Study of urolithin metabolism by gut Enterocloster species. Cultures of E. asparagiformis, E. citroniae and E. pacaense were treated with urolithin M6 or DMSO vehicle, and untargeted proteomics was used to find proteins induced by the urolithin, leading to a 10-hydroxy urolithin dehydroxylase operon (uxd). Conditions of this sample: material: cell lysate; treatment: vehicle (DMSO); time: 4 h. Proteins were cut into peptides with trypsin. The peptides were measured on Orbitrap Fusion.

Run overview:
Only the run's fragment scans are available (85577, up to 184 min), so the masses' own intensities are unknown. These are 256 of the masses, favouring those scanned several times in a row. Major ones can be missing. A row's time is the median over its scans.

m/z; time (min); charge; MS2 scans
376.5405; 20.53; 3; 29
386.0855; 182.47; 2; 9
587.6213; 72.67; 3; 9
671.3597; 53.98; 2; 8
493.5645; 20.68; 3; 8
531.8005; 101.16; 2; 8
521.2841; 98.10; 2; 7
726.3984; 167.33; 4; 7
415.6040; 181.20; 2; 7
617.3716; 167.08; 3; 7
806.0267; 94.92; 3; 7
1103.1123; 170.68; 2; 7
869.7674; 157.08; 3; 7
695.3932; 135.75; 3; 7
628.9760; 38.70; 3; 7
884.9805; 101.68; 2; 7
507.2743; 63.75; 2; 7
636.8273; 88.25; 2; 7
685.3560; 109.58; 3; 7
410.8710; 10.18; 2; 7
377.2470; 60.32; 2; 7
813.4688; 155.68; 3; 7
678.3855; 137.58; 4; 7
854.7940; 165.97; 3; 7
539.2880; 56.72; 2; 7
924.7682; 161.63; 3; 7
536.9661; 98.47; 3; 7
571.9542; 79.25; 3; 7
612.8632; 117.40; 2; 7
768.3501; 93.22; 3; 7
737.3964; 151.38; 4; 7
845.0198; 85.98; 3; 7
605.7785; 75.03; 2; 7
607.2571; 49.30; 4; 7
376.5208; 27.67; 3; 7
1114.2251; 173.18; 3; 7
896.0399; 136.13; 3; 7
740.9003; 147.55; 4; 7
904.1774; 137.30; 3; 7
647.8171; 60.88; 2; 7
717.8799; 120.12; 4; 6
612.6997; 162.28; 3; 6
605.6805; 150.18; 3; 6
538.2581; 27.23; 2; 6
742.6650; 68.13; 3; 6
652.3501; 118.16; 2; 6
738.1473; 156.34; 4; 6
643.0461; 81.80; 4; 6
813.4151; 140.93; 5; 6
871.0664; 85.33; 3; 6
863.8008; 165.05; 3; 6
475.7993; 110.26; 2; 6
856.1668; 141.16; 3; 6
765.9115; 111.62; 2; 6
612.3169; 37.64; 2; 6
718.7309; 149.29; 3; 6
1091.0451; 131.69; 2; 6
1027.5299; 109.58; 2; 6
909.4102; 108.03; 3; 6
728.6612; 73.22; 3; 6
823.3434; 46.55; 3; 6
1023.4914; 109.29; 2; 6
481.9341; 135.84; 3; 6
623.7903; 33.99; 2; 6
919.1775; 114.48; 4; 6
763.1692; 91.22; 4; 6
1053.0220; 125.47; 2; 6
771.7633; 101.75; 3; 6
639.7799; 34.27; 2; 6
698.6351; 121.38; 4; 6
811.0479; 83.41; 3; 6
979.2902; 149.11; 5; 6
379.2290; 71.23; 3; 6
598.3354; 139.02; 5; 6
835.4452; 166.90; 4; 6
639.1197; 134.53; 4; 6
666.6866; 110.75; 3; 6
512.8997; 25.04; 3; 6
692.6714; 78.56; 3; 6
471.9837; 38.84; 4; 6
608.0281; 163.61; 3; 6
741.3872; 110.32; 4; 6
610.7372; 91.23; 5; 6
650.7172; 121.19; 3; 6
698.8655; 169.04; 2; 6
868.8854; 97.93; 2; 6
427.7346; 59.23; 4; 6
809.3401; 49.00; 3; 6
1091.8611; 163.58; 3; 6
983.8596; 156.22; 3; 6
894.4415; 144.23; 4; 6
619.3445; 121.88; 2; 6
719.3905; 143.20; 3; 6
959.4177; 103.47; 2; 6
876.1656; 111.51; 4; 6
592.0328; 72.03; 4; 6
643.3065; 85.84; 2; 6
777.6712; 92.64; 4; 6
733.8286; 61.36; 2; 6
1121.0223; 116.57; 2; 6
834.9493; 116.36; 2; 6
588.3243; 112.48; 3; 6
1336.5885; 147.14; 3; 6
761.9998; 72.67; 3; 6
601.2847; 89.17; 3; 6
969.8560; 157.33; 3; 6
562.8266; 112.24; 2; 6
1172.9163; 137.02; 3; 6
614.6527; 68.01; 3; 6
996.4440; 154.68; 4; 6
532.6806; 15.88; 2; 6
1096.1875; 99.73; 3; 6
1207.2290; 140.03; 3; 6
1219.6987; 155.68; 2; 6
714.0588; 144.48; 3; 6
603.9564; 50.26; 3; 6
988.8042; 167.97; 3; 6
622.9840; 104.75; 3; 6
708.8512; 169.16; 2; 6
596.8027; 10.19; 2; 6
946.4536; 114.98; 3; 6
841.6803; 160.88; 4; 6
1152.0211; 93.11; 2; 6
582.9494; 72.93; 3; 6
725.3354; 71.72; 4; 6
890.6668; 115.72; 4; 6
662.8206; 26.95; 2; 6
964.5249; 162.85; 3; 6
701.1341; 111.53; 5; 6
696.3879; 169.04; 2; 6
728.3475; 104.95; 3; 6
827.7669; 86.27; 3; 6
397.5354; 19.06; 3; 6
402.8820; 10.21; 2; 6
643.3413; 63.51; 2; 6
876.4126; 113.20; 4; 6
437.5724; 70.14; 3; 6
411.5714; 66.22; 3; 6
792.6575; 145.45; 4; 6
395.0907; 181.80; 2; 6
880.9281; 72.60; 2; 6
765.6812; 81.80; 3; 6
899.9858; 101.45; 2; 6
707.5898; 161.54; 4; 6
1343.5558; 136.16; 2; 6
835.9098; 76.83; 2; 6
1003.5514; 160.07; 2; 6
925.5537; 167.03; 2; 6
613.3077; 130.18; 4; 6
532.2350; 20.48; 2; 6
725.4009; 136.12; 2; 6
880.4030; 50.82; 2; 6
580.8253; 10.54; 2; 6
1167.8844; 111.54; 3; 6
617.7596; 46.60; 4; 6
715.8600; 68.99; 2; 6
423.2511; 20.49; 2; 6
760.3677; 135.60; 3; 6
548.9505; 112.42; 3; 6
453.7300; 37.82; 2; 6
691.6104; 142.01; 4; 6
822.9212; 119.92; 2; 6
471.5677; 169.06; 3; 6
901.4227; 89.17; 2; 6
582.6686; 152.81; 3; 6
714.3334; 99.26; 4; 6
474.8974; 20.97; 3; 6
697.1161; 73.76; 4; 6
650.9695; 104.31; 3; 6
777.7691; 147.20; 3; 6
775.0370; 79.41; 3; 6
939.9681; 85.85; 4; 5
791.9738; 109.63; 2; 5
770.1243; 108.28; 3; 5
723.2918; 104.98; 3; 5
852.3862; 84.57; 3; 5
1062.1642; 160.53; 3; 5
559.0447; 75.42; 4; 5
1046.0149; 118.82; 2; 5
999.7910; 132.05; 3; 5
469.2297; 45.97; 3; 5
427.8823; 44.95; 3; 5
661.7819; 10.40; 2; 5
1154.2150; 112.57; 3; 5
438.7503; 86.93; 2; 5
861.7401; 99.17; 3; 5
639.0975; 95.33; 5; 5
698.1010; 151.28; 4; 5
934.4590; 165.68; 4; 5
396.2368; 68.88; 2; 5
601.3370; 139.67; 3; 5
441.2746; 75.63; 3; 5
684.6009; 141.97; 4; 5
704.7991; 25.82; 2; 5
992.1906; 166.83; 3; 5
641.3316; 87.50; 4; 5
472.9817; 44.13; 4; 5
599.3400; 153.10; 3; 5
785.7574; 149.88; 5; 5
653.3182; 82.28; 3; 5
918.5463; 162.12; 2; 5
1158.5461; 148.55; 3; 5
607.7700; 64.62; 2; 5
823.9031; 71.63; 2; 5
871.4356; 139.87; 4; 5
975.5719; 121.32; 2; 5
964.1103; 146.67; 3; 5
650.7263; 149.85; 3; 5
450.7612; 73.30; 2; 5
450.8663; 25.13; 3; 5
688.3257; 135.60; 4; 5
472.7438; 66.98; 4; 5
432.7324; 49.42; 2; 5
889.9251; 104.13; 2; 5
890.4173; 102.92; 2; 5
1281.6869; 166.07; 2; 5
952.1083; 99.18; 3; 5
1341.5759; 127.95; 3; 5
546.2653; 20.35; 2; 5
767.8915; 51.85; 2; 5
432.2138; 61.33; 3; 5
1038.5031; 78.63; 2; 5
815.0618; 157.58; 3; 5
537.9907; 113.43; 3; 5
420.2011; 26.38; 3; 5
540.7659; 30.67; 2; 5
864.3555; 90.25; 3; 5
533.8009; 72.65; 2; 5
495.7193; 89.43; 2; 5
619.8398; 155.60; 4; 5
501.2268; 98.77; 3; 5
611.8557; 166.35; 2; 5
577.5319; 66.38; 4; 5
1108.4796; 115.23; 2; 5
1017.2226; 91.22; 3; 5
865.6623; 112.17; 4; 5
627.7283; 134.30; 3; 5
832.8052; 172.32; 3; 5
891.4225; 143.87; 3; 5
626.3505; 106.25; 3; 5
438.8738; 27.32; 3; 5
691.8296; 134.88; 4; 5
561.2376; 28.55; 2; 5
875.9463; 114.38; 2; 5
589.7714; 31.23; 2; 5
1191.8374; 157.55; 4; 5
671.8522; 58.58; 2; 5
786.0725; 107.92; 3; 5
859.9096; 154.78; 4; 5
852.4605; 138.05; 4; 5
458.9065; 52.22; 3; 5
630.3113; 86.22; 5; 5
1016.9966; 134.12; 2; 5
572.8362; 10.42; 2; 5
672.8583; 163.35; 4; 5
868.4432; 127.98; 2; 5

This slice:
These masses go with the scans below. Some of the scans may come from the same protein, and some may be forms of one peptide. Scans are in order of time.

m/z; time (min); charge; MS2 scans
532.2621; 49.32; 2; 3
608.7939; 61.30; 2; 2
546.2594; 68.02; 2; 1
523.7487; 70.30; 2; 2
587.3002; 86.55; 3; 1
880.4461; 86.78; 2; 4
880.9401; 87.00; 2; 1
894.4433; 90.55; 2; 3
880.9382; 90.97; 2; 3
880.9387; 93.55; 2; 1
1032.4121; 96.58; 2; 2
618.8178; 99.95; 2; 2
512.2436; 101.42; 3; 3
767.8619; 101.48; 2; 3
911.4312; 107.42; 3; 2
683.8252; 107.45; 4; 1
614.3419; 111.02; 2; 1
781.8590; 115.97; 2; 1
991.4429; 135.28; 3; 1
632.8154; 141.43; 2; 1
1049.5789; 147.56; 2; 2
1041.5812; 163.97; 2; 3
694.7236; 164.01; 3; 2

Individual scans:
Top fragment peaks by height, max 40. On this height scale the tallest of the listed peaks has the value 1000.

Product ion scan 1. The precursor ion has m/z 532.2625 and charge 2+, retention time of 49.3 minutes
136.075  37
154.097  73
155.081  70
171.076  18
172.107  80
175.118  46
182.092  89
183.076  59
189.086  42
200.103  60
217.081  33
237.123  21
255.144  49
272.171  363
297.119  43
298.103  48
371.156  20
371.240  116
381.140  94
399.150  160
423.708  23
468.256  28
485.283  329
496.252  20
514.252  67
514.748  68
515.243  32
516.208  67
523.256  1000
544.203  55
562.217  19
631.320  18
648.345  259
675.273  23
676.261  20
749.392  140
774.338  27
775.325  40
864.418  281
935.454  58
Peak assignments:
m/z 523.256: precursor-H2O++
m/z 272.171: y2
m/z 485.283: y4
m/z 864.418: y7
m/z 648.345: y5
m/z 399.150: b4-NH3
m/z 749.392: y6
m/z 371.240: y3
m/z 182.092: b2-H2O
m/z 172.107: a2
m/z 200.103: b2
m/z 183.076: b2-NH3
m/z 935.454: y8
m/z 255.144: y2-NH3
m/z 298.103: b3-NH3
m/z 175.118: y1
m/z 297.119: b3-H2O
m/z 189.086: int(DT-CO)
m/z 775.325: b7-NH3
m/z 136.075: immonium Y
m/z 217.081: int(DT)
m/z 468.256: y4-NH3
m/z 774.338: b7-H2O
m/z 423.708: y7-H2O++
m/z 675.273: b6-H2O
m/z 676.261: b6-NH3
m/z 562.217: b5-NH3
m/z 631.320: y5-NH3
Best match: QADTYNVPR
Confidence: 99%
From: Elongation factor G (fusA, A0A3E2VS62, Enterocloster citroniae)

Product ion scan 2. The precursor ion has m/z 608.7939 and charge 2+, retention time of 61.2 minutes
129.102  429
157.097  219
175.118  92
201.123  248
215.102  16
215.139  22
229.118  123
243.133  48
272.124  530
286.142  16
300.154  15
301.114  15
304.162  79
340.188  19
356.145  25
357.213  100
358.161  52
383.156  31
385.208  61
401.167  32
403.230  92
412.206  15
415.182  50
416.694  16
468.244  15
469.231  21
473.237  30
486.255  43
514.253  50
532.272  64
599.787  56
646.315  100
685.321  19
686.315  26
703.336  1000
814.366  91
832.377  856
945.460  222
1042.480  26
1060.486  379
Peak assignments:
m/z 703.336: y6
m/z 832.377: y7
m/z 272.124: b3
m/z 129.102: a2
m/z 1060.486: y9
m/z 201.123: int(DL-CO)
m/z 945.460: y8
m/z 157.097: b2
m/z 229.118: int(DL)
m/z 357.213: a4
m/z 646.315: y5
m/z 175.118: y1
m/z 403.230: y3
m/z 814.366: b8
m/z 304.162: y2
m/z 532.272: y4
m/z 385.208: b4
m/z 599.787: precursor-H2O++
m/z 358.161: int(DLE)
m/z 415.182: int(DLEG)
m/z 514.253: b5
m/z 243.133: int(LE)
m/z 486.255: a5
m/z 473.237: y8++
m/z 1042.480: b10
m/z 686.315: y6-NH3
m/z 215.139: int(LE-CO)
m/z 685.321: b7
m/z 215.102: int(VD)
m/z 416.694: y7++
m/z 300.154: int(LEG)
m/z 301.114: int(EGN)
Best match: GVDLEGNEVER
Confidence: 99%
From: Elongation factor G (fusA, A0A3E2VS62, Enterocloster citroniae)

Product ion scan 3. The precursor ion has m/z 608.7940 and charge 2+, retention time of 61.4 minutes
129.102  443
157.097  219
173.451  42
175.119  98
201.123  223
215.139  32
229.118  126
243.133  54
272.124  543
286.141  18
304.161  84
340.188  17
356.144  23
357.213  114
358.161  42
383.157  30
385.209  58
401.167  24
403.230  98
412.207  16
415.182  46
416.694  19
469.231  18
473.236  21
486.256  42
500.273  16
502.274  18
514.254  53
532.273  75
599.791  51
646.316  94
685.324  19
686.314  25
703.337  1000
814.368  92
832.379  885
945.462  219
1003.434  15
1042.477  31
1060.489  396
Same precursor as scan 2 and at about the same time. The peaks in common include that scan's y4, y5, y6, y7, y7++, y8, y8++ and y9.
Peak assignments:
m/z 703.337: y6
m/z 832.379: y7
m/z 272.124: b3
m/z 129.102: a2
m/z 1060.489: y9
m/z 201.123: int(DL-CO)
m/z 945.462: y8
m/z 157.097: b2
m/z 229.118: int(DL)
m/z 357.213: a4
m/z 175.119: y1
m/z 403.230: y3
m/z 646.316: y5
m/z 304.161: y2
m/z 532.273: y4
m/z 385.209: b4
m/z 243.133: int(LE)
m/z 514.254: b5
m/z 599.791: precursor-H2O++
m/z 415.182: int(DLEG)
m/z 486.256: a5
m/z 358.161: int(DLE)
m/z 215.139: int(LE-CO)
m/z 1042.477: b10
m/z 686.314: y6-NH3
m/z 473.236: y8++
m/z 416.694: y7++
Best match: GVDLEGNEVER
Confidence: 99%
From: Elongation factor G (fusA, A0A3E2VS62, Enterocloster citroniae)

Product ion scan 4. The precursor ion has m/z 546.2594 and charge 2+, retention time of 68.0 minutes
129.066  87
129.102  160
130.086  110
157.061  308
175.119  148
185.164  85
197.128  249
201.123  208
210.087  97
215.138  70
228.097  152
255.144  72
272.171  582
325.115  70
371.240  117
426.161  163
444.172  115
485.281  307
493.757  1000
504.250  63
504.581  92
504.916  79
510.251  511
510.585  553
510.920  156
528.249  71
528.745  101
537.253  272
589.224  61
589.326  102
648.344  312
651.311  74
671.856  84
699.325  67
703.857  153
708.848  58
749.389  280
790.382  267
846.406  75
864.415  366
Compared with scan 1, this peptide measures about 27.99 Da heavier. Recurring here: scan 1's y1, y2, y3, y4, y5, y6 and y7. Moved by the same mass: scan 1's b2 to 228.097.
Peak assignments:
m/z 272.171: y2
m/z 864.415: y7
m/z 648.344: y5
m/z 157.061: b1
m/z 485.281: y4
m/z 749.389: y6
m/z 537.253: precursor-H2O++
m/z 197.128: int(VP)
m/z 426.161: b4-H2O
m/z 228.097: b2
m/z 175.119: y1
m/z 371.240: y3
m/z 444.172: b4
m/z 210.087: b2-H2O
m/z 129.066: a1
m/z 846.406: y7-H2O
m/z 255.144: y2-NH3
m/z 325.115: b3-H2O
m/z 589.224: b5-H2O
Best match: (+27.99)-QADTYNVPR
Confidence: 85%
From: Elongation factor G (fusA, A0A3E2VS62, Enterocloster citroniae)

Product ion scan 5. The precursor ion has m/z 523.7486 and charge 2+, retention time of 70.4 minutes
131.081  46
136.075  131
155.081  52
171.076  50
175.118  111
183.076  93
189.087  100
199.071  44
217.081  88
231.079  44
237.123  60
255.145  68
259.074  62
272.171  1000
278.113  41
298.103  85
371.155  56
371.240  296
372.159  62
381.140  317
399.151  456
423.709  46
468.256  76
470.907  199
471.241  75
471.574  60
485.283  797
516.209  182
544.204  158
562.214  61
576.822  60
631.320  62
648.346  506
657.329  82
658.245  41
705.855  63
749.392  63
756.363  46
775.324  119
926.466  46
Relative to scan 1, this peptide measures about 17.03 Da lighter. Recurring here: scan 1's y1, y2, y3, y4, y5 and y6. Moved by the same mass: scan 1's b2 to 183.076.
Peak assignments:
m/z 272.171: y2
m/z 485.283: y4
m/z 648.346: y5
m/z 399.151: b4
m/z 381.140: b4-H2O
m/z 371.240: y3
m/z 544.204: b5-H2O
m/z 136.075: immonium Y
m/z 775.324: b7
m/z 175.118: y1
m/z 189.087: int(DT-CO)
m/z 183.076: b2
m/z 217.081: int(DT)
m/z 298.103: b3
m/z 468.256: y4-NH3
m/z 255.145: y2-NH3
m/z 749.392: y6
m/z 631.320: y5-NH3
m/z 562.214: b5
m/z 371.155: a4
m/z 155.081: a2
m/z 423.709: y7-H2O++
m/z 199.071: int(DT-H2O)
m/z 278.113: int(YN)
m/z 658.245: b6-H2O
Best match: (-17.03)-QADTYNVPR
Confidence: 99%
From: Elongation factor G (fusA, A0A3E2VS62, Enterocloster citroniae)

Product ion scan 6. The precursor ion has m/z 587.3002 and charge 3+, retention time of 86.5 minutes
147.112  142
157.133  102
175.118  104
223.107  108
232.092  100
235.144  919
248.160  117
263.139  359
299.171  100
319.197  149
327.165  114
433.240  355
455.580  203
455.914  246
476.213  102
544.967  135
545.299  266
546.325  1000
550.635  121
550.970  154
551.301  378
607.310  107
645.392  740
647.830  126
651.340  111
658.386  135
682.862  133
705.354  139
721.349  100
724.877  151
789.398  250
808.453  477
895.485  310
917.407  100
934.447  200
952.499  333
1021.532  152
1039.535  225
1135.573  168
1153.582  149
Peak assignments:
m/z 546.325: y5
m/z 235.144: a2
m/z 645.392: y6
m/z 808.453: y7
m/z 263.139: b2
m/z 433.240: y4
m/z 952.499: y9
m/z 895.485: y8
m/z 1039.535: y10
m/z 1135.573: y11-H2O
m/z 1021.532: y10-H2O
m/z 319.197: y3
m/z 1153.582: y11
m/z 147.112: y1
m/z 248.160: y2
m/z 607.310: b6
m/z 476.213: b5-H2O
m/z 721.349: b7
m/z 299.171: int(LNA)
m/z 232.092: int(SGS)
Best match: VYSGSLNSGSYVLNATK
Confidence: 99%
From: Elongation factor G (fusA, A0A3E2VS62, Enterocloster citroniae)

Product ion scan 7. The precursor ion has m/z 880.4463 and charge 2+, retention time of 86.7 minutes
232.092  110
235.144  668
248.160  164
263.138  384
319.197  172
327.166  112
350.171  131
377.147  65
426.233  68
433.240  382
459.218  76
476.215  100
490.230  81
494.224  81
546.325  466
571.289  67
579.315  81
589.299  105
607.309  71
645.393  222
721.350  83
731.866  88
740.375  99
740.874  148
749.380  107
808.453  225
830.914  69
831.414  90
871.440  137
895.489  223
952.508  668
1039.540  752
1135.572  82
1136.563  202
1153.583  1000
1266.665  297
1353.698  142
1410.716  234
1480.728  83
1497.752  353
Same neutral mass as scan 6, in a different charge state and at about the same time. Recurring here: scan 6's y4, y5, y6, y7, y8, y9, y10 and y11.
Peak assignments:
m/z 1153.583: y11
m/z 1039.540: y10
m/z 235.144: a2
m/z 952.508: y9
m/z 546.325: y5
m/z 263.138: b2
m/z 433.240: y4
m/z 1497.752: y15
m/z 1266.665: y12
m/z 1410.716: y14
m/z 808.453: y7
m/z 895.489: y8
m/z 645.393: y6
m/z 1136.563: y11-NH3
m/z 319.197: y3
m/z 248.160: y2
m/z 740.874: y15-H2O++ 13C
m/z 1353.698: y13
m/z 871.440: precursor-H2O++
m/z 350.171: b3
m/z 232.092: int(SGS)
m/z 749.380: y15++
m/z 589.299: b6-H2O
m/z 476.215: b5-H2O
m/z 740.375: y15-H2O++
m/z 831.414: y16++ 13C
m/z 1480.728: y15-NH3
m/z 721.350: b7
m/z 1135.572: y11-H2O
m/z 579.315: a6
m/z 494.224: b5
m/z 607.309: b6
m/z 830.914: y16++
Best match: VYSGSLNSGSYVLNATK
Confidence: 99%
From: Elongation factor G (fusA, A0A3E2VS62, Enterocloster citroniae)

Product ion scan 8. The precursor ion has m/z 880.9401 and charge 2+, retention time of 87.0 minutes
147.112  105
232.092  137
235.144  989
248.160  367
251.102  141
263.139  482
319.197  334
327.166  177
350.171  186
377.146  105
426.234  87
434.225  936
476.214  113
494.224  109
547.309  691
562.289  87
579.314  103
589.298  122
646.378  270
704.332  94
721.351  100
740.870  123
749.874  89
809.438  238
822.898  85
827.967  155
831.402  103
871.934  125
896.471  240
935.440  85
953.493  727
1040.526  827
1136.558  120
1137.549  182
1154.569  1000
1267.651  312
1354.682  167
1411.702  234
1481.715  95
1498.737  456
Against scan 6, this peptide measures about 0.99 Da heavier. Recurring here: scan 6's b2, b7, y1, y2 and y3. Shifted by that mass: that scan's y4 to 434.225, y5 to 547.309, y6 to 646.378, y7 to 809.438, y8 to 896.471.
Peak assignments:
m/z 1154.569: y11
m/z 235.144: a2
m/z 434.225: y4
m/z 1040.526: y10
m/z 953.493: y9
m/z 547.309: y5
m/z 263.139: b2
m/z 1498.737: y15
m/z 248.160: y2
m/z 319.197: y3
m/z 1267.651: y12
m/z 646.378: y6
m/z 896.471: y8
m/z 809.438: y7
m/z 1411.702: y14
m/z 350.171: b3
m/z 1137.549: y11-NH3
m/z 1354.682: y13
m/z 251.102: int(YS)
m/z 232.092: int(SGS)
m/z 871.934: precursor-H2O++
m/z 740.870: y15-H2O++
m/z 589.298: b6-H2O
m/z 1136.558: y11-H2O
m/z 476.214: b5-H2O
m/z 494.224: b5
m/z 147.112: y1
m/z 831.402: y16++
m/z 721.351: b7
m/z 1481.715: y15-NH3
m/z 749.874: y15++
m/z 822.898: y16-NH3++
Best match: VYSGSLNSGSYVLN(+0.98)ATK
Confidence: 99%
From: Elongation factor G (fusA, A0A3E2VS62, Enterocloster citroniae)

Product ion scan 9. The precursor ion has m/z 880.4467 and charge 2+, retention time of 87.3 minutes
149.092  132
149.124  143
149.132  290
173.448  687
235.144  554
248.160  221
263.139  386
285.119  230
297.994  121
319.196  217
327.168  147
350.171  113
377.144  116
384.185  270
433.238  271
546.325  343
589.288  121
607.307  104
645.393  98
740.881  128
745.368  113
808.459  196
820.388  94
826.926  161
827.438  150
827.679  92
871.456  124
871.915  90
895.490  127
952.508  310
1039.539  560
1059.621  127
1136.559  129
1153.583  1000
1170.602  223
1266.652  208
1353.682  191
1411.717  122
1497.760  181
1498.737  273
The same neutral mass as scan 6, in a different charge state. The peaks in common include scan 6's y4, y5, y6, y7, y8, y9, y10 and y11.
Peak assignments:
m/z 1153.583: y11
m/z 1039.539: y10
m/z 235.144: a2
m/z 263.139: b2
m/z 546.325: y5
m/z 952.508: y9
m/z 433.238: y4
m/z 248.160: y2
m/z 319.196: y3
m/z 1266.652: y12
m/z 808.459: y7
m/z 1353.682: y13
m/z 1497.760: y15
m/z 1136.559: y11-NH3
m/z 895.490: y8
m/z 589.288: b6-H2O
m/z 350.171: b3
m/z 607.307: b6
m/z 645.393: y6
Best match: VYSGSLNSGSYVLNATK
Confidence: 99%
From: Elongation factor G (fusA, A0A3E2VS62, Enterocloster citroniae)

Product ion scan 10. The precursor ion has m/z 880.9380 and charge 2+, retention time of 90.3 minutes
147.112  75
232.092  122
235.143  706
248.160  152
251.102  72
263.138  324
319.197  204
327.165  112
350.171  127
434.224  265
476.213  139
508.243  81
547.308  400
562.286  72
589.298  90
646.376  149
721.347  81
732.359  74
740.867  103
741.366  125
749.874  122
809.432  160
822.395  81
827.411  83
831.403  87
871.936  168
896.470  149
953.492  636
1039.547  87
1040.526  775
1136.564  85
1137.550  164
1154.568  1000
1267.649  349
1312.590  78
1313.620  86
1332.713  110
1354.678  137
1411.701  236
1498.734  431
The same precursor as scan 8, but 3 min later. Shared peaks include that scan's y10, y11, y12, y13, y14, y15, y15++ and y16++.
Peak assignments:
m/z 1154.568: y11
m/z 1040.526: y10
m/z 235.143: a2
m/z 953.492: y9
m/z 1498.734: y15
m/z 547.308: y5
m/z 1267.649: y12
m/z 263.138: b2
m/z 434.224: y4
m/z 1411.701: y14
m/z 319.197: y3
m/z 871.936: precursor-H2O++
m/z 1137.550: y11-NH3
m/z 809.432: y7
m/z 248.160: y2
m/z 896.470: y8
m/z 646.376: y6
m/z 476.213: b5-H2O
m/z 1354.678: y13
m/z 350.171: b3
m/z 741.366: y15-H2O++ 13C
m/z 749.874: y15++
m/z 232.092: int(SGS)
m/z 740.867: y15-H2O++
m/z 589.298: b6-H2O
m/z 831.403: y16++
m/z 1136.564: y11-H2O
m/z 721.347: b7
m/z 822.395: y16-H2O++
m/z 147.112: y1
m/z 251.102: int(YS)
Best match: VYSGSLNSGSYVLN(+0.98)ATK
Confidence: 99%
From: Elongation factor G (fusA, A0A3E2VS62, Enterocloster citroniae)

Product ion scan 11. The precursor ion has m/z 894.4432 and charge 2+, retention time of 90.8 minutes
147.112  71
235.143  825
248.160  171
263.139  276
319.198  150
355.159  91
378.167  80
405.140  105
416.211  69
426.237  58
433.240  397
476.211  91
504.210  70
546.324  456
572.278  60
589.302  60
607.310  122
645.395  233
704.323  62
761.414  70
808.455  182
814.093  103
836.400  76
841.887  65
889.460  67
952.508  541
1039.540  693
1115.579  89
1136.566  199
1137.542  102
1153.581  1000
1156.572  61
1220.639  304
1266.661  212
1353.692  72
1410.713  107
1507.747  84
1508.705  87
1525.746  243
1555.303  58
Compared with scan 9, the neutral mass is about 27.99 Da heavier. The peaks in common include that scan's y5, y6, y7, y9, y10, y11, y12 and y13. Moved by the same mass: scan 9's b3 to 378.167, y15 to 1525.746.
Peak assignments:
m/z 1153.581: y11
m/z 235.143: a2
m/z 1039.540: y10
m/z 952.508: y9
m/z 546.324: y5
m/z 433.240: y4
m/z 263.139: b2
m/z 1525.746: y15
m/z 645.395: y6
m/z 1266.661: y12
m/z 1136.566: y11-NH3
m/z 808.455: y7
m/z 248.160: y2
m/z 319.198: y3
m/z 1410.713: y14
m/z 1508.705: y15-NH3
m/z 1507.747: y15-H2O
m/z 378.167: b3
m/z 836.400: y16-NH3++
m/z 1353.692: y13
m/z 147.112: y1
m/z 504.210: b5-H2O
m/z 416.211: y4-NH3
Best match: VYS(+27.99)GSLNSGSYVLNATK
Confidence: 90%
From: Elongation factor G (fusA, A0A3E2VS62, Enterocloster citroniae)

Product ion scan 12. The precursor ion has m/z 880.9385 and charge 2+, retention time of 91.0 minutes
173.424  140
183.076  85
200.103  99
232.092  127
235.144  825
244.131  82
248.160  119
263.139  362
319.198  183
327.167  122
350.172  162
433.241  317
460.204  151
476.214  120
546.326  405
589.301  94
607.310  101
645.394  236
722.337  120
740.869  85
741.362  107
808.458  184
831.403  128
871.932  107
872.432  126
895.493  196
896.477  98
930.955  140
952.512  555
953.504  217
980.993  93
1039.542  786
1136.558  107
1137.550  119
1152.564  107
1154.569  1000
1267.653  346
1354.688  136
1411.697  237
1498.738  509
The same precursor as scan 10. A modification may sit on another residue here, which would move the fragments between the two sites. Recurring here: that scan's y2, y3, y11, y12, y13, y14, y15 and y16++.
Peak assignments:
m/z 1154.569: y11
m/z 235.144: a2
m/z 1039.542: y10
m/z 952.512: y9
m/z 1498.738: y15
m/z 546.326: y5
m/z 263.139: b2
m/z 1267.653: y12
m/z 433.241: y4
m/z 1411.697: y14
m/z 645.394: y6
m/z 895.493: y8
m/z 808.458: y7
m/z 319.198: y3
m/z 350.172: b3
m/z 1354.688: y13
m/z 831.403: y16++
m/z 232.092: int(SGS)
m/z 872.432: precursor-NH3++
m/z 476.214: b5-H2O
m/z 722.337: b7
m/z 248.160: y2
m/z 1137.550: y11-NH3
m/z 741.362: y15-NH3++
m/z 1136.558: y11-H2O
m/z 871.932: precursor-H2O++
m/z 607.310: b6
m/z 589.301: b6-H2O
m/z 740.869: y15-H2O++
Best match: VYSGSLN(+0.98)SGSYVLNATK
Confidence: 99%
From: Elongation factor G (fusA, A0A3E2VS62, Enterocloster citroniae)

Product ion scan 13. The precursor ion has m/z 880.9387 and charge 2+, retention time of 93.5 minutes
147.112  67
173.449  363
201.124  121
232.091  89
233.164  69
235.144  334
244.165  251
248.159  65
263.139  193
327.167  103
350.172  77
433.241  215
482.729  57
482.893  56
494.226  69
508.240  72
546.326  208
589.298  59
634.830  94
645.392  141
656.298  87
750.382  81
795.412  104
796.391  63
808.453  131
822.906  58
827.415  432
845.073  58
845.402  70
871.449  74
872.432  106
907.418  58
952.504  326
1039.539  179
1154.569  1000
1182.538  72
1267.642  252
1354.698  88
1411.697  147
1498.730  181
The same precursor as scan 12, but 3 min later. Recurring here: that scan's y7, y9, y10, y11, y12, y13, y14 and y15.
Peak assignments:
m/z 1154.569: y11
m/z 235.144: a2
m/z 952.504: y9
m/z 1267.642: y12
m/z 433.241: y4
m/z 546.326: y5
m/z 263.139: b2
m/z 1498.730: y15
m/z 1039.539: y10
m/z 1411.697: y14
m/z 645.392: y6
m/z 808.453: y7
m/z 201.124: int(SL)
m/z 872.432: precursor-NH3++
m/z 232.091: int(SGS)
m/z 1354.698: y13
m/z 350.172: b3
m/z 494.226: b5
m/z 147.112: y1
m/z 248.159: y2
m/z 589.298: b6-H2O
m/z 822.906: y16-NH3++
Best match: VYSGSLN(+0.98)SGSYVLNATK
Confidence: 99%
From: Elongation factor G (fusA, A0A3E2VS62, Enterocloster citroniae)

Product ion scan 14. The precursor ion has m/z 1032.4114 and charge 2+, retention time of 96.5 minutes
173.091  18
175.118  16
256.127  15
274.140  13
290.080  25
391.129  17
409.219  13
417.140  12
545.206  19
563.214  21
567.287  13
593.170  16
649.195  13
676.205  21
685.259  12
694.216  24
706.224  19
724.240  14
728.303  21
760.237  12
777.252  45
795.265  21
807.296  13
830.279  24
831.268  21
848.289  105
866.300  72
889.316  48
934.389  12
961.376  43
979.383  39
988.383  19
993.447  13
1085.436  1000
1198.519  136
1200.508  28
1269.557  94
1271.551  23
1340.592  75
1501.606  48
Peak assignments:
m/z 1085.436: y9
m/z 1198.519: y10
m/z 848.289: b8-H2O
m/z 1269.557: y11
m/z 1340.592: y12
m/z 866.300: b8
m/z 1501.606: y13
m/z 889.316: y7
m/z 777.252: b7-H2O
m/z 961.376: b9-H2O
m/z 979.383: b9
m/z 290.080: int(C[+58.0055]Q)
m/z 563.214: b5
m/z 728.303: y6
m/z 795.265: b7
m/z 988.383: y8
m/z 545.206: b5-H2O
m/z 173.091: b2
m/z 391.129: int(TC[+58.0055]Q)
m/z 175.118: y1
m/z 256.127: b3-H2O
m/z 567.287: y5
m/z 274.140: b3
m/z 409.219: y3
m/z 417.140: b4-H2O
Best match: TATC[+58.0055]QC[+58.0055]AAIPVC[+58.0055]C[+58.0055]GTAYR
Confidence: 90%
From: Elongation factor G (fusA, A0A3E2VS62, Enterocloster citroniae)

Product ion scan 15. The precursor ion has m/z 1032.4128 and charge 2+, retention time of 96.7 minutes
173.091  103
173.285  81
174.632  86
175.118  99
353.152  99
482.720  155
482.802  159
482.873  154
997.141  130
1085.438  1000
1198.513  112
The same precursor as scan 14 and at about the same time. The peaks in common include scan 14's b2, y1, y9 and y10.
Peak assignments:
m/z 1085.438: y9
m/z 1198.513: y10
m/z 173.091: b2
m/z 175.118: y1
Best match: TATC[+58.0055]QC[+58.0055]AAIPVC[+58.0055]C[+58.0055]GTAYR
Confidence: 60%
From: Elongation factor G (fusA, A0A3E2VS62, Enterocloster citroniae), if the peptide is right

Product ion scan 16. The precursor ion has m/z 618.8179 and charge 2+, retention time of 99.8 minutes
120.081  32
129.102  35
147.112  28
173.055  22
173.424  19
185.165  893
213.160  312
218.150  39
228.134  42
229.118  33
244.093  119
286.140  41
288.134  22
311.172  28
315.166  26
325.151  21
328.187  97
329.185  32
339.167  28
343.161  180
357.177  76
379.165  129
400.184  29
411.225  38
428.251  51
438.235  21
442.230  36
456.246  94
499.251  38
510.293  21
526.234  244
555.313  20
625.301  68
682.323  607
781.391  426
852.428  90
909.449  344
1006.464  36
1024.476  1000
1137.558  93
Peak assignments:
m/z 1024.476: y10
m/z 185.165: a2
m/z 682.323: y6
m/z 781.391: y7
m/z 909.449: y9
m/z 213.160: b2
m/z 526.234: y4
m/z 343.161: int(DGAV)
m/z 379.165: y3
m/z 244.093: int(DGA)
m/z 328.187: b3
m/z 456.246: b5
m/z 1137.558: y11
m/z 852.428: y8
m/z 357.177: int(LDGA)
m/z 625.301: y5
m/z 428.251: a5
m/z 228.134: int(GAV)
m/z 286.140: int(LDG)
m/z 218.150: y2
m/z 1006.464: y10-H2O
m/z 129.102: y1-H2O
m/z 229.118: int(LD)
m/z 120.081: immonium F
m/z 147.112: y1
m/z 173.055: int(DG)
m/z 438.235: b5-H2O
m/z 555.313: b6
Best match: VLDGAVGVFC[+58.0055]AK
Confidence: 90%
From: Elongation factor G (fusA, A0A3E2VS62, Enterocloster citroniae)

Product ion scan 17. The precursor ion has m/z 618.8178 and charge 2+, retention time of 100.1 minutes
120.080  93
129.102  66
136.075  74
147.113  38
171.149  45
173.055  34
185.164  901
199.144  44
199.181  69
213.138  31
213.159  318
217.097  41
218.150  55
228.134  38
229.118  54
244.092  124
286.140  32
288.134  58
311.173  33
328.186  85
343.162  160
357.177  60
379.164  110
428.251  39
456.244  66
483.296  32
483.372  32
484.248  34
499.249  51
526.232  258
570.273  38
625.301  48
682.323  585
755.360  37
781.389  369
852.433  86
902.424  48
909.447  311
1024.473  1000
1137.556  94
The same precursor as scan 16 and at about the same time. Shared peaks include that scan's y4, y5, y6, y7, y8, y9, y10 and y11.
Peak assignments:
m/z 1024.473: y10
m/z 185.164: a2
m/z 682.323: y6
m/z 781.389: y7
m/z 213.159: b2
m/z 909.447: y9
m/z 526.232: y4
m/z 343.162: int(DGAV)
m/z 244.092: int(DGA)
m/z 379.164: y3
m/z 1137.556: y11
m/z 120.080: immonium F
m/z 852.433: y8
m/z 328.186: b3
m/z 129.102: y1-H2O
m/z 456.244: b5
m/z 357.177: int(LDGA)
m/z 218.150: y2
m/z 229.118: int(LD)
m/z 625.301: y5
m/z 428.251: a5
m/z 147.113: y1
m/z 228.134: int(GAV)
m/z 173.055: int(DG)
m/z 286.140: int(LDG)
Best match: VLDGAVGVFC[+58.0055]AK
Confidence: 90%
From: Elongation factor G (fusA, A0A3E2VS62, Enterocloster citroniae)

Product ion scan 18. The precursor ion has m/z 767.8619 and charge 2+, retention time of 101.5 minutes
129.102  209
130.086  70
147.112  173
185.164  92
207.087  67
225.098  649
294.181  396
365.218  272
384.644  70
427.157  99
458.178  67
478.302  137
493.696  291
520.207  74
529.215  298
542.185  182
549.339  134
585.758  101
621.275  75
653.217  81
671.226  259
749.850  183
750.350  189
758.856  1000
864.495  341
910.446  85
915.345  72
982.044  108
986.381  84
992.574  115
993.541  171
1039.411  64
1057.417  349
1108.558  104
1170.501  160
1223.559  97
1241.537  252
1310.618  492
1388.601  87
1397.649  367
Peak assignments:
m/z 758.856: precursor-H2O++
m/z 225.098: b2
m/z 1310.618: y12
m/z 294.181: y2
m/z 1397.649: y13
m/z 1057.417: b10
m/z 864.495: y8
m/z 529.215: b10++
m/z 493.696: b9++
m/z 365.218: y3
m/z 671.226: b6
m/z 1241.537: b12
m/z 129.102: y1-H2O
m/z 542.185: b5
m/z 147.112: y1
m/z 993.541: y9
m/z 1170.501: b11
m/z 478.302: y4
m/z 549.339: y5
m/z 1108.558: y10
m/z 585.758: b11++
m/z 427.157: b4
m/z 1388.601: b13
m/z 986.381: b9
m/z 653.217: b6-H2O
m/z 621.275: b12++
m/z 520.207: b10-H2O++
m/z 915.345: b8
m/z 384.644: b7++
m/z 130.086: y1-NH3
m/z 458.178: b8++
m/z 207.087: b2-H2O
m/z 1039.411: b10-H2O
Best match: HSSDDEPFAALAFK
Confidence: 99%
From: Elongation factor G (fusA, A0A3E2VS62, Enterocloster citroniae)

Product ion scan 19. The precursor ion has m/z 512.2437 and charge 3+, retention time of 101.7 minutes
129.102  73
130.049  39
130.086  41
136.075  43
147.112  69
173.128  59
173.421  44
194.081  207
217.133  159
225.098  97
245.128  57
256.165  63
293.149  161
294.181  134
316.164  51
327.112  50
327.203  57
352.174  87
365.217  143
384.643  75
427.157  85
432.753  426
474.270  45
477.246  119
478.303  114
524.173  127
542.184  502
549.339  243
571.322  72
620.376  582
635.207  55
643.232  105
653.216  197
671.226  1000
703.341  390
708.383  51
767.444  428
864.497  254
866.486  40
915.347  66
The same neutral mass as scan 18, in a different charge state and at about the same time. Shared peaks include that scan's b7++, b8, y1, y2, y3, y4, y5 and y8.
Peak assignments:
m/z 671.226: b6
m/z 620.376: y6
m/z 542.184: b5
m/z 767.444: y7
m/z 432.753: y8++
m/z 864.497: y8
m/z 549.339: y5
m/z 653.216: b6-H2O
m/z 217.133: int(PF-CO)
m/z 365.217: y3
m/z 294.181: y2
m/z 524.173: b5-H2O
m/z 478.303: y4
m/z 643.232: a6
m/z 225.098: b2
m/z 427.157: b4
m/z 384.643: b7++
m/z 129.102: y1-H2O
m/z 571.322: int(PFAALA)
m/z 147.112: y1
m/z 915.347: b8
m/z 256.165: int(AAL)
m/z 245.128: int(PF)
m/z 327.203: int(AALA)
m/z 316.164: int(PFA)
m/z 327.112: b6-H2O++
m/z 130.086: y1-NH3
Best match: HSSDDEPFAALAFK
Confidence: 99%
From: Elongation factor G (fusA, A0A3E2VS62, Enterocloster citroniae)

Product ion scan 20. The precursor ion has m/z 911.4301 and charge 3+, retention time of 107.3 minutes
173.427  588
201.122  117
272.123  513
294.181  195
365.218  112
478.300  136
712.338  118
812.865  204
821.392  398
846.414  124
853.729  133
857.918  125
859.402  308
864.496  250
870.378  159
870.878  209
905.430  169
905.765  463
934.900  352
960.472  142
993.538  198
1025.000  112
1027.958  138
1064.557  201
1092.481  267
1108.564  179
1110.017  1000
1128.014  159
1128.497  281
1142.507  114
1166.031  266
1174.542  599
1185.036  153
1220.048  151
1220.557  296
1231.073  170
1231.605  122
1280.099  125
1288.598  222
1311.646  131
Compared with scan 19, this peptide measures about 1197.56 Da heavier. The peaks in common include scan 19's y2, y3, y4 and y8.
Peak assignments:
m/z 1110.017: y20++
m/z 1174.542: y21++
m/z 272.123: b3
m/z 905.765: precursor-NH3+++
m/z 934.900: b17++
m/z 859.402: y23+++
m/z 1220.557: b23++ 13C
m/z 1092.481: b20++
m/z 1166.031: y21-NH3++
m/z 864.496: y8
m/z 1288.598: y23++
m/z 870.878: b16++ 13C
m/z 812.865: b15++
m/z 993.538: y9
m/z 294.181: y2
m/z 1108.564: y10
m/z 1231.073: y22++
m/z 905.430: precursor-H2O+++
m/z 870.378: b16++
m/z 1128.014: b21++
m/z 1220.048: b23++
m/z 478.300: y4
m/z 1280.099: y23-NH3++
m/z 365.218: y3
Best match: GVDLEGNEVERHSSDDEPFAALAFK
Confidence: 90%
From: Elongation factor G (fusA, A0A3E2VS62, Enterocloster citroniae)

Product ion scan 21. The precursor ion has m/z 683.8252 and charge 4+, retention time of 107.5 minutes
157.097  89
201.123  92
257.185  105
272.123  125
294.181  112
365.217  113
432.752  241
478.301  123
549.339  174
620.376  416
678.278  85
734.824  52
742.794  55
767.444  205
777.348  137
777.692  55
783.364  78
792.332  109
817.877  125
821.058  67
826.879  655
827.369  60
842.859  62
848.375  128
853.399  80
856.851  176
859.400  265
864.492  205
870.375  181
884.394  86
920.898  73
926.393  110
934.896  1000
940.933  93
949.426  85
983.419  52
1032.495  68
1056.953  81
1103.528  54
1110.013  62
The same neutral mass as scan 20, at another charge and at about the same time. Recurring here: scan 20's b16++, b17++, y2, y3, y4, y8, y20++ and y23+++.
Peak assignments:
m/z 934.896: b17++
m/z 620.376: y6
m/z 859.400: y23+++
m/z 432.752: y8++
m/z 864.492: y8
m/z 767.444: y7
m/z 870.375: b16++
m/z 549.339: y5
m/z 272.123: b3
m/z 478.301: y4
m/z 365.217: y3
m/z 294.181: y2
m/z 157.097: b2
m/z 1056.953: b19++
m/z 783.364: y21+++
m/z 821.058: y22+++
m/z 1110.013: y20++
m/z 983.419: b18++
Best match: GVDLEGNEVERHSSDDEPFAALAFK
Confidence: 75%
Alternatives: GVDLDGNEVERHSSDEEPFAALAFK, probability 25%
Different peptides fit this precursor.
From: Elongation factor G (fusA, A0A3E2VS62, Enterocloster citroniae), if the peptide is right

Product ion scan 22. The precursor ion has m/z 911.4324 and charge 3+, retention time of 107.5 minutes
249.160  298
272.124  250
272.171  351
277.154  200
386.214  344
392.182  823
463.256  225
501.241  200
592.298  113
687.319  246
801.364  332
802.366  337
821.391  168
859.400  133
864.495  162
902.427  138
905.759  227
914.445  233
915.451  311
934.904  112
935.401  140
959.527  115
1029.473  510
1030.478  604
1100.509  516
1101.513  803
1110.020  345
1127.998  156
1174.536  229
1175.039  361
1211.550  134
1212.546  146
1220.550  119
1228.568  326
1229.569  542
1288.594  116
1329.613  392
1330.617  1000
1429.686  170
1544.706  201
The same precursor as scan 20 and at about the same time. Shared peaks include that scan's b3, b17++, b21++, y8, y20++, y21++, y23++ and y23+++.
Peak assignments:
m/z 1101.513: y20-NH3++
m/z 1329.613: y24-NH3++
m/z 1175.039: y21++ 13C
m/z 1110.020: y20++
m/z 272.124: b3
m/z 1174.536: y21++
m/z 905.759: precursor-NH3+++
m/z 277.154: y2-NH3
m/z 864.495: y8
m/z 1127.998: b21++
m/z 935.401: b17++ 13C
m/z 1211.550: b23-NH3++
m/z 859.400: y23+++
m/z 1288.594: y23++
m/z 934.904: b17++
Best match: GVDLEGNEVERHSSDDEPFAALAFK
Confidence: 85%
From: Elongation factor G (fusA, A0A3E2VS62, Enterocloster citroniae)

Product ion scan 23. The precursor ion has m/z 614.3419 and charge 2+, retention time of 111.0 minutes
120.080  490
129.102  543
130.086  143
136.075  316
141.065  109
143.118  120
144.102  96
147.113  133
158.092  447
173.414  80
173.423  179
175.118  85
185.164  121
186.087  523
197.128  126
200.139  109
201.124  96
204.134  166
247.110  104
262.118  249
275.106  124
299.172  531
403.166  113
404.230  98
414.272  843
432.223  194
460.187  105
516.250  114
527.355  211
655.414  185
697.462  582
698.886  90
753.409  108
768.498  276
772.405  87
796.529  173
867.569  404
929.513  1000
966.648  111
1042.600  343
Peak assignments:
m/z 929.513: y8
m/z 414.272: y4
m/z 129.102: y1-H2O
m/z 299.172: b3
m/z 186.087: b2
m/z 158.092: a2
m/z 1042.600: y9
m/z 768.498: y7
m/z 527.355: y5
m/z 655.414: y6
m/z 204.134: y2
m/z 130.086: y1-NH3
m/z 147.113: y1
m/z 275.106: int(IC[+58.0055])
m/z 516.250: int(IC[+58.0055]IQ)
m/z 403.166: int(C[+58.0055]IQ)
m/z 460.187: b4
m/z 247.110: int(IC[+58.0055]-CO)
Best match: NAIC[+58.0055]IQLPIGK
Confidence: 90%
From: Elongation factor G (fusA, A0A3E2VS62, Enterocloster citroniae)
Probable second peptide in the scan: GGFVAVPVVLAAK/2 at m/z 614.38, with b3 262.118, b5 432.223, y7 697.462, y8 796.529, y9 867.569

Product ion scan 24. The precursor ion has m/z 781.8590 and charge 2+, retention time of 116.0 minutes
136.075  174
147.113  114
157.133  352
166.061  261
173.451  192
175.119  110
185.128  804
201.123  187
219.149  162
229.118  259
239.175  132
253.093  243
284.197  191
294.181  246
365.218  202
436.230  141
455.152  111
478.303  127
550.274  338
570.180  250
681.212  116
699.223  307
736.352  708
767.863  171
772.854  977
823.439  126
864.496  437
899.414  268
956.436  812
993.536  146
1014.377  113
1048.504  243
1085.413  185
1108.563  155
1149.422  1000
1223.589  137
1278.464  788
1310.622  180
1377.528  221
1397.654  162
Against scan 19, this peptide measures about 27.99 Da heavier. Recurring here: scan 19's y1, y2, y3, y4 and y8. Moved by the same mass: scan 19's b2 to 253.093, b4 to 455.152, b5 to 570.180, b6 to 699.223.
Peak assignments:
m/z 772.854: precursor-H2O++
m/z 864.496: y8
m/z 699.223: b6
m/z 166.061: b1
m/z 570.180: b5
m/z 294.181: y2
m/z 253.093: b2
m/z 365.218: y3
m/z 1085.413: b10
m/z 1310.622: y12
m/z 1397.654: y13
m/z 1108.563: y10
m/z 993.536: y9
m/z 1223.589: y11
m/z 478.303: y4
m/z 681.212: b6-H2O
m/z 147.113: y1
m/z 1014.377: b9
m/z 455.152: b4
Best match: (+27.99)-HSSDDEPFAALAFK
Confidence: 85%
From: Elongation factor G (fusA, A0A3E2VS62, Enterocloster citroniae)

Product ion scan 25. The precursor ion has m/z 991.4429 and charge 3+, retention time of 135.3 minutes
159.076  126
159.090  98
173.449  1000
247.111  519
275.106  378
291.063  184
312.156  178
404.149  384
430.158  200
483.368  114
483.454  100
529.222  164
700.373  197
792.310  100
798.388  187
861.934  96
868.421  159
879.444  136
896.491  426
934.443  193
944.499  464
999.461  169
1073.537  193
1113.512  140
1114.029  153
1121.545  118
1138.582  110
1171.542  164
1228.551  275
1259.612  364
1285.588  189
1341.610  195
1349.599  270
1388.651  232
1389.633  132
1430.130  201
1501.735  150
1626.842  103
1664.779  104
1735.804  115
Peak assignments:
m/z 247.111: a2
m/z 944.499: y8
m/z 404.149: b3
m/z 275.106: b2
m/z 1259.612: y11
m/z 1228.551: y21++
m/z 1349.599: y23++
m/z 1388.651: y12
m/z 1430.130: y24++
m/z 1073.537: y9
m/z 291.063: int(C[+58.0055]E)
m/z 999.461: y17++
m/z 868.421: y15++
m/z 1501.735: y13
m/z 1113.512: y19++
m/z 1735.804: y15
m/z 1664.779: y14
Best match: IC[+58.0055]ELDDDLMMAYLEGEEPSNEELKK
Confidence: 90%
From: Elongation factor G (fusA, A0A3E2VS62, Enterocloster citroniae)

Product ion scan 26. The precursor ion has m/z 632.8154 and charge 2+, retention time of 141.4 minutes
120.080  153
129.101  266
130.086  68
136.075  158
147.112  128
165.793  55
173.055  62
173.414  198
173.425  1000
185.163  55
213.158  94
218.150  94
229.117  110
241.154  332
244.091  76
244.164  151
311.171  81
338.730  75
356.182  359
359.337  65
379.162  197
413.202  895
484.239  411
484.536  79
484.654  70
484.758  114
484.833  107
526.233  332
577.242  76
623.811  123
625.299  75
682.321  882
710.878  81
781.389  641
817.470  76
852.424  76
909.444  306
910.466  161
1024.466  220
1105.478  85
Peak assignments:
m/z 413.202: b4
m/z 682.321: y6
m/z 781.389: y7
m/z 484.239: b5
m/z 356.182: b3
m/z 241.154: b2
m/z 526.233: y4
m/z 909.444: y9
m/z 129.101: y1-H2O
m/z 1024.466: y10
m/z 379.162: y3
m/z 120.080: immonium F
m/z 147.112: y1
m/z 623.811: precursor-H2O++
m/z 229.117: int(LD)
m/z 213.158: a2
m/z 218.150: y2
m/z 852.424: y8
m/z 244.091: int(DGA)
m/z 625.299: y5
m/z 130.086: y1-NH3
m/z 173.055: int(DG)
Best match: [+27.9949]-VLDGAVGVFC[+58.0055]AK
Confidence: 40%
From: Elongation factor G (fusA, A0A3E2VS62, Enterocloster citroniae), if the peptide is right

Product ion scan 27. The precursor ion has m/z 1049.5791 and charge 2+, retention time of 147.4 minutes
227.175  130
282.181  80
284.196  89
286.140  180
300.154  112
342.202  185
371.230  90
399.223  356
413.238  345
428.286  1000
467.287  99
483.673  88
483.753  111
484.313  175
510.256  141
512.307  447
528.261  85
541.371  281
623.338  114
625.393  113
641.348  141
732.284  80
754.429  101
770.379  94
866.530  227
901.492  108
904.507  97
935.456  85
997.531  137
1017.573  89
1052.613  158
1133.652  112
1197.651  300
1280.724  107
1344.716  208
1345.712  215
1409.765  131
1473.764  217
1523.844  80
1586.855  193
Peak assignments:
m/z 428.286: y4
m/z 512.307: b5
m/z 399.223: int(LDAV)
m/z 413.238: b4
m/z 1197.651: y11
m/z 541.371: y5
m/z 866.530: y8
m/z 1473.764: y13
m/z 1345.712: y12 13C
m/z 1344.716: y12
m/z 1586.855: y14
m/z 342.202: b3
m/z 286.140: int(DAV)
m/z 484.313: a5
m/z 510.256: int(PSPLD)
m/z 1409.765: y13-CH4SO
m/z 227.175: b2
m/z 623.338: int(PSPLDI)
m/z 625.393: b6
m/z 1133.652: y11-CH4SO
m/z 300.154: int(LDA)
m/z 901.492: b8
m/z 1280.724: y12-CH4SO
m/z 754.429: b7
m/z 1017.573: precursor-CH4SO++
m/z 284.196: int(AVI)
m/z 282.181: int(IPA)
Best match: LLDAVIEFM(+15.99)PSPLDIPAIK
Confidence: 99%
From: Elongation factor G (fusA, A0A3E2VS62, Enterocloster citroniae)

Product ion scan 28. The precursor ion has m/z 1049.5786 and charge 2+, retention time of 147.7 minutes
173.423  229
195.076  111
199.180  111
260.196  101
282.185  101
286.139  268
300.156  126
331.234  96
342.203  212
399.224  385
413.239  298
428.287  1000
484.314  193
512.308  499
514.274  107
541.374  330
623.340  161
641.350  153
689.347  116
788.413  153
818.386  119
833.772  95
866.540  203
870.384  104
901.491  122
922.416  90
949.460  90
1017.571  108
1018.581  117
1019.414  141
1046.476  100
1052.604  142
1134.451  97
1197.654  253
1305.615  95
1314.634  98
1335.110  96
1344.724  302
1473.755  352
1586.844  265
Same precursor as scan 27 and at about the same time. Recurring here: scan 27's b5, y4, y5, y8, y11, y12, y13 and y14.
Peak assignments:
m/z 428.287: y4
m/z 512.308: b5
m/z 399.224: int(LDAV)
m/z 1473.755: y13
m/z 541.374: y5
m/z 1344.724: y12
m/z 413.239: b4
m/z 286.139: int(DAV)
m/z 1586.844: y14
m/z 1197.654: y11
m/z 342.203: b3
m/z 866.540: y8
m/z 484.314: a5
m/z 623.340: int(PSPLDI)
m/z 300.156: int(LDA)
m/z 199.180: a2
m/z 260.196: y2
m/z 331.234: y3
Best match: LLDAVIEFM(+15.99)PSPLDIPAIK
Confidence: 99%
From: Elongation factor G (fusA, A0A3E2VS62, Enterocloster citroniae)

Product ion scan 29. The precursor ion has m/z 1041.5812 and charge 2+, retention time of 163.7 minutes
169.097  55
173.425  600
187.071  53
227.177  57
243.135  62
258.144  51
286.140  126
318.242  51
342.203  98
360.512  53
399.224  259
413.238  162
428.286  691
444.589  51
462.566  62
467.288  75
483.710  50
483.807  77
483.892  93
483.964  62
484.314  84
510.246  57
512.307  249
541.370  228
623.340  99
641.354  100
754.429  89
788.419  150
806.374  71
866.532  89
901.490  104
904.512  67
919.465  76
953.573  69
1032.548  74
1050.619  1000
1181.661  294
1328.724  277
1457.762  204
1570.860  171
Against scan 28, the neutral mass is about 15.99 Da lighter. The peaks in common include scan 28's b3, b4, b5, y4, y5 and y8. Shifted by that mass: scan 28's y11 to 1181.661, y12 to 1328.724, y13 to 1457.762, y14 to 1570.860.
Peak assignments:
m/z 1050.619: y10
m/z 428.286: y4
m/z 1181.661: y11
m/z 1328.724: y12
m/z 399.224: int(LDAV)
m/z 512.307: b5
m/z 541.370: y5
m/z 1457.762: y13
m/z 1570.860: y14
m/z 413.238: b4
m/z 286.140: int(DAV)
m/z 901.490: b8
m/z 623.340: int(PSPLDI)
m/z 342.203: b3
m/z 754.429: b7
m/z 866.532: y8
m/z 484.314: a5
m/z 1032.548: b9
m/z 953.573: y9
m/z 243.135: int(IE)
m/z 227.177: b2
m/z 169.097: int(PA)
m/z 187.071: int(DA)
Best match: LLDAVIEFMPSPLDIPAIK
Confidence: 99%
From: Elongation factor G (fusA, A0A3E2VS62, Enterocloster citroniae)

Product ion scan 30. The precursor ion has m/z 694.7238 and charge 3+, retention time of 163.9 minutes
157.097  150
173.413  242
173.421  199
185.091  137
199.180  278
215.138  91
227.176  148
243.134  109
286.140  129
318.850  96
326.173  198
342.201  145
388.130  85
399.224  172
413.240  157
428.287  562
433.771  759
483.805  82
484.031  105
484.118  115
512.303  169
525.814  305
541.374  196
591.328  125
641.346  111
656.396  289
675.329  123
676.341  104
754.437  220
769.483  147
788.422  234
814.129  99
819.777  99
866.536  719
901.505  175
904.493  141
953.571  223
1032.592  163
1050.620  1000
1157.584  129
Same neutral mass as scan 29, in a different charge state and at about the same time. Shared peaks include that scan's b5, b7, b8, y4, y5, y8, y9 and y10.
Peak assignments:
m/z 1050.620: y10
m/z 433.771: y8++
m/z 866.536: y8
m/z 428.287: y4
m/z 525.814: y10++
m/z 656.396: y6
m/z 199.180: a2
m/z 953.571: y9
m/z 754.437: b7
m/z 326.173: int(PLD)
m/z 541.374: y5
m/z 901.505: b8
m/z 399.224: int(LDAV)
m/z 512.303: b5
m/z 413.240: b4
m/z 157.097: int(PS-CO)
m/z 227.176: b2
m/z 769.483: y7
m/z 342.201: b3
m/z 185.091: int(PS)
m/z 286.140: int(DAV)
m/z 591.328: y11++
m/z 243.134: int(IE)
m/z 215.138: int(IE-CO)
Best match: LLDAVIEFMPSPLDIPAIK
Confidence: 99%
From: Elongation factor G (fusA, A0A3E2VS62, Enterocloster citroniae)

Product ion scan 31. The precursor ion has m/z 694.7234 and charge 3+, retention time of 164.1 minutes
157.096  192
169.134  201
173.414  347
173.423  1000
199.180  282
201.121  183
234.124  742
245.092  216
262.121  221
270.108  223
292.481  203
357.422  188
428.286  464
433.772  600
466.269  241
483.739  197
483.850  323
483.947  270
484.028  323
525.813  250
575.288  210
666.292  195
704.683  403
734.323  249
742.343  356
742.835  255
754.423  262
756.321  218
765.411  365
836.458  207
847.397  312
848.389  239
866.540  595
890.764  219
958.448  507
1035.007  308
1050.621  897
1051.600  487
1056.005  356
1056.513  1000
The same neutral mass as scan 29, in a different charge state and at about the same time. Shared peaks include that scan's y4, y8 and y10.
Peak assignments:
m/z 1050.621: y10
m/z 433.772: y8++
m/z 866.540: y8
m/z 428.286: y4
m/z 199.180: a2
m/z 525.813: y10++
Best match: LLDAVIEFMPSPLDIPAIK
Confidence: 60%
From: Elongation factor G (fusA, A0A3E2VS62, Enterocloster citroniae), if the peptide is right

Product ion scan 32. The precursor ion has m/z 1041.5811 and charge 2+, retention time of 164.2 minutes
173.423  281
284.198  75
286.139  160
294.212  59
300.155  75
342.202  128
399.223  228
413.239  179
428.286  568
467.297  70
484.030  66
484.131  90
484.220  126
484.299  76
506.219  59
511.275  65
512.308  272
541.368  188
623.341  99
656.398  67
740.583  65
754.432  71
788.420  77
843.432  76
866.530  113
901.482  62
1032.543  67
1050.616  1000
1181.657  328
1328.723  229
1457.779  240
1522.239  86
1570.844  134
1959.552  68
Same precursor as scan 29 and at about the same time. Shared peaks include that scan's y4, y5, y8, y10, y11, y12, y13 and y14.
Peak assignments:
m/z 1050.616: y10
m/z 428.286: y4
m/z 1181.657: y11
m/z 512.308: b5
m/z 1457.779: y13
m/z 1328.723: y12
m/z 399.223: int(LDAV)
m/z 541.368: y5
m/z 413.239: b4
m/z 286.139: int(DAV)
m/z 1570.844: y14
m/z 342.202: b3
m/z 866.530: y8
m/z 623.341: int(PSPLDI)
m/z 284.198: int(AVI)
m/z 300.155: int(LDA)
m/z 754.432: b7
m/z 656.398: y6
m/z 1032.543: b9
Best match: LLDAVIEFMPSPLDIPAIK
Confidence: 99%
From: Elongation factor G (fusA, A0A3E2VS62, Enterocloster citroniae)

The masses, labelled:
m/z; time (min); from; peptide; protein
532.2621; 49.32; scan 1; QADTYNVPR; fusA
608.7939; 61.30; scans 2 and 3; GVDLEGNEVER; fusA
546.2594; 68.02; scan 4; (+27.99)-QADTYNVPR; fusA
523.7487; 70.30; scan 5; (-17.03)-QADTYNVPR; fusA
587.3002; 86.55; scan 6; VYSGSLNSGSYVLNATK; fusA
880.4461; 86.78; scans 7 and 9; VYSGSLNSGSYVLNATK; fusA
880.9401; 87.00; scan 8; VYSGSLNSGSYVLN(+0.98)ATK; fusA
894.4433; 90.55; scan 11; VYS(+27.99)GSLNSGSYVLNATK; fusA
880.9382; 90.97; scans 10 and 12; VYSGSLN(+0.98)SGSYVLNATK; fusA
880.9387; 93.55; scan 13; VYSGSLN(+0.98)SGSYVLNATK; fusA
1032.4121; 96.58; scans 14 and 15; TATC[+58.0055]QC[+58.0055]AAIPVC[+58.0055]C[+58.0055]GTAYR; fusA
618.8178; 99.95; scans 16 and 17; VLDGAVGVFC[+58.0055]AK; fusA
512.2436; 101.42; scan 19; HSSDDEPFAALAFK; fusA
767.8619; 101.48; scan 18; HSSDDEPFAALAFK; fusA
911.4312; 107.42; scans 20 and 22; GVDLEGNEVERHSSDDEPFAALAFK; fusA
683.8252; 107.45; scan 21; GVDLEGNEVERHSSDDEPFAALAFK (uncertain); fusA, if the peptide is right
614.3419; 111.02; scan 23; NAIC[+58.0055]IQLPIGK; fusA
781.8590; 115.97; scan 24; (+27.99)-HSSDDEPFAALAFK; fusA
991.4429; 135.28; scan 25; IC[+58.0055]ELDDDLMMAYLEGEEPSNEELKK; fusA
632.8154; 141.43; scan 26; [+27.9949]-VLDGAVGVFC[+58.0055]AK (only a guess); fusA, if the peptide is right
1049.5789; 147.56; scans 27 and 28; LLDAVIEFM(+15.99)PSPLDIPAIK; fusA
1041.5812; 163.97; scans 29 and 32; LLDAVIEFMPSPLDIPAIK; fusA
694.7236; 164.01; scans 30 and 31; LLDAVIEFMPSPLDIPAIK; fusA

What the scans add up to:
- Scans 1, 2, 3, 4, 5, 6, 7, 8, 9, 10, 11, 12, 13, 14, 16, 17, 18, 19, 20, 22, 23, 24, 25, 27, 28, 29, 30 and 32: 10 peptides of Elongation factor G (fusA, A0A3E2VS62, Enterocloster citroniae). These scans cover residues 111-122, 135-143, 171-181, 231-255, 259-276, 283-326 and 341-357 of its 705 residues. Scans 15, 21, 26 and 31 may belong here too.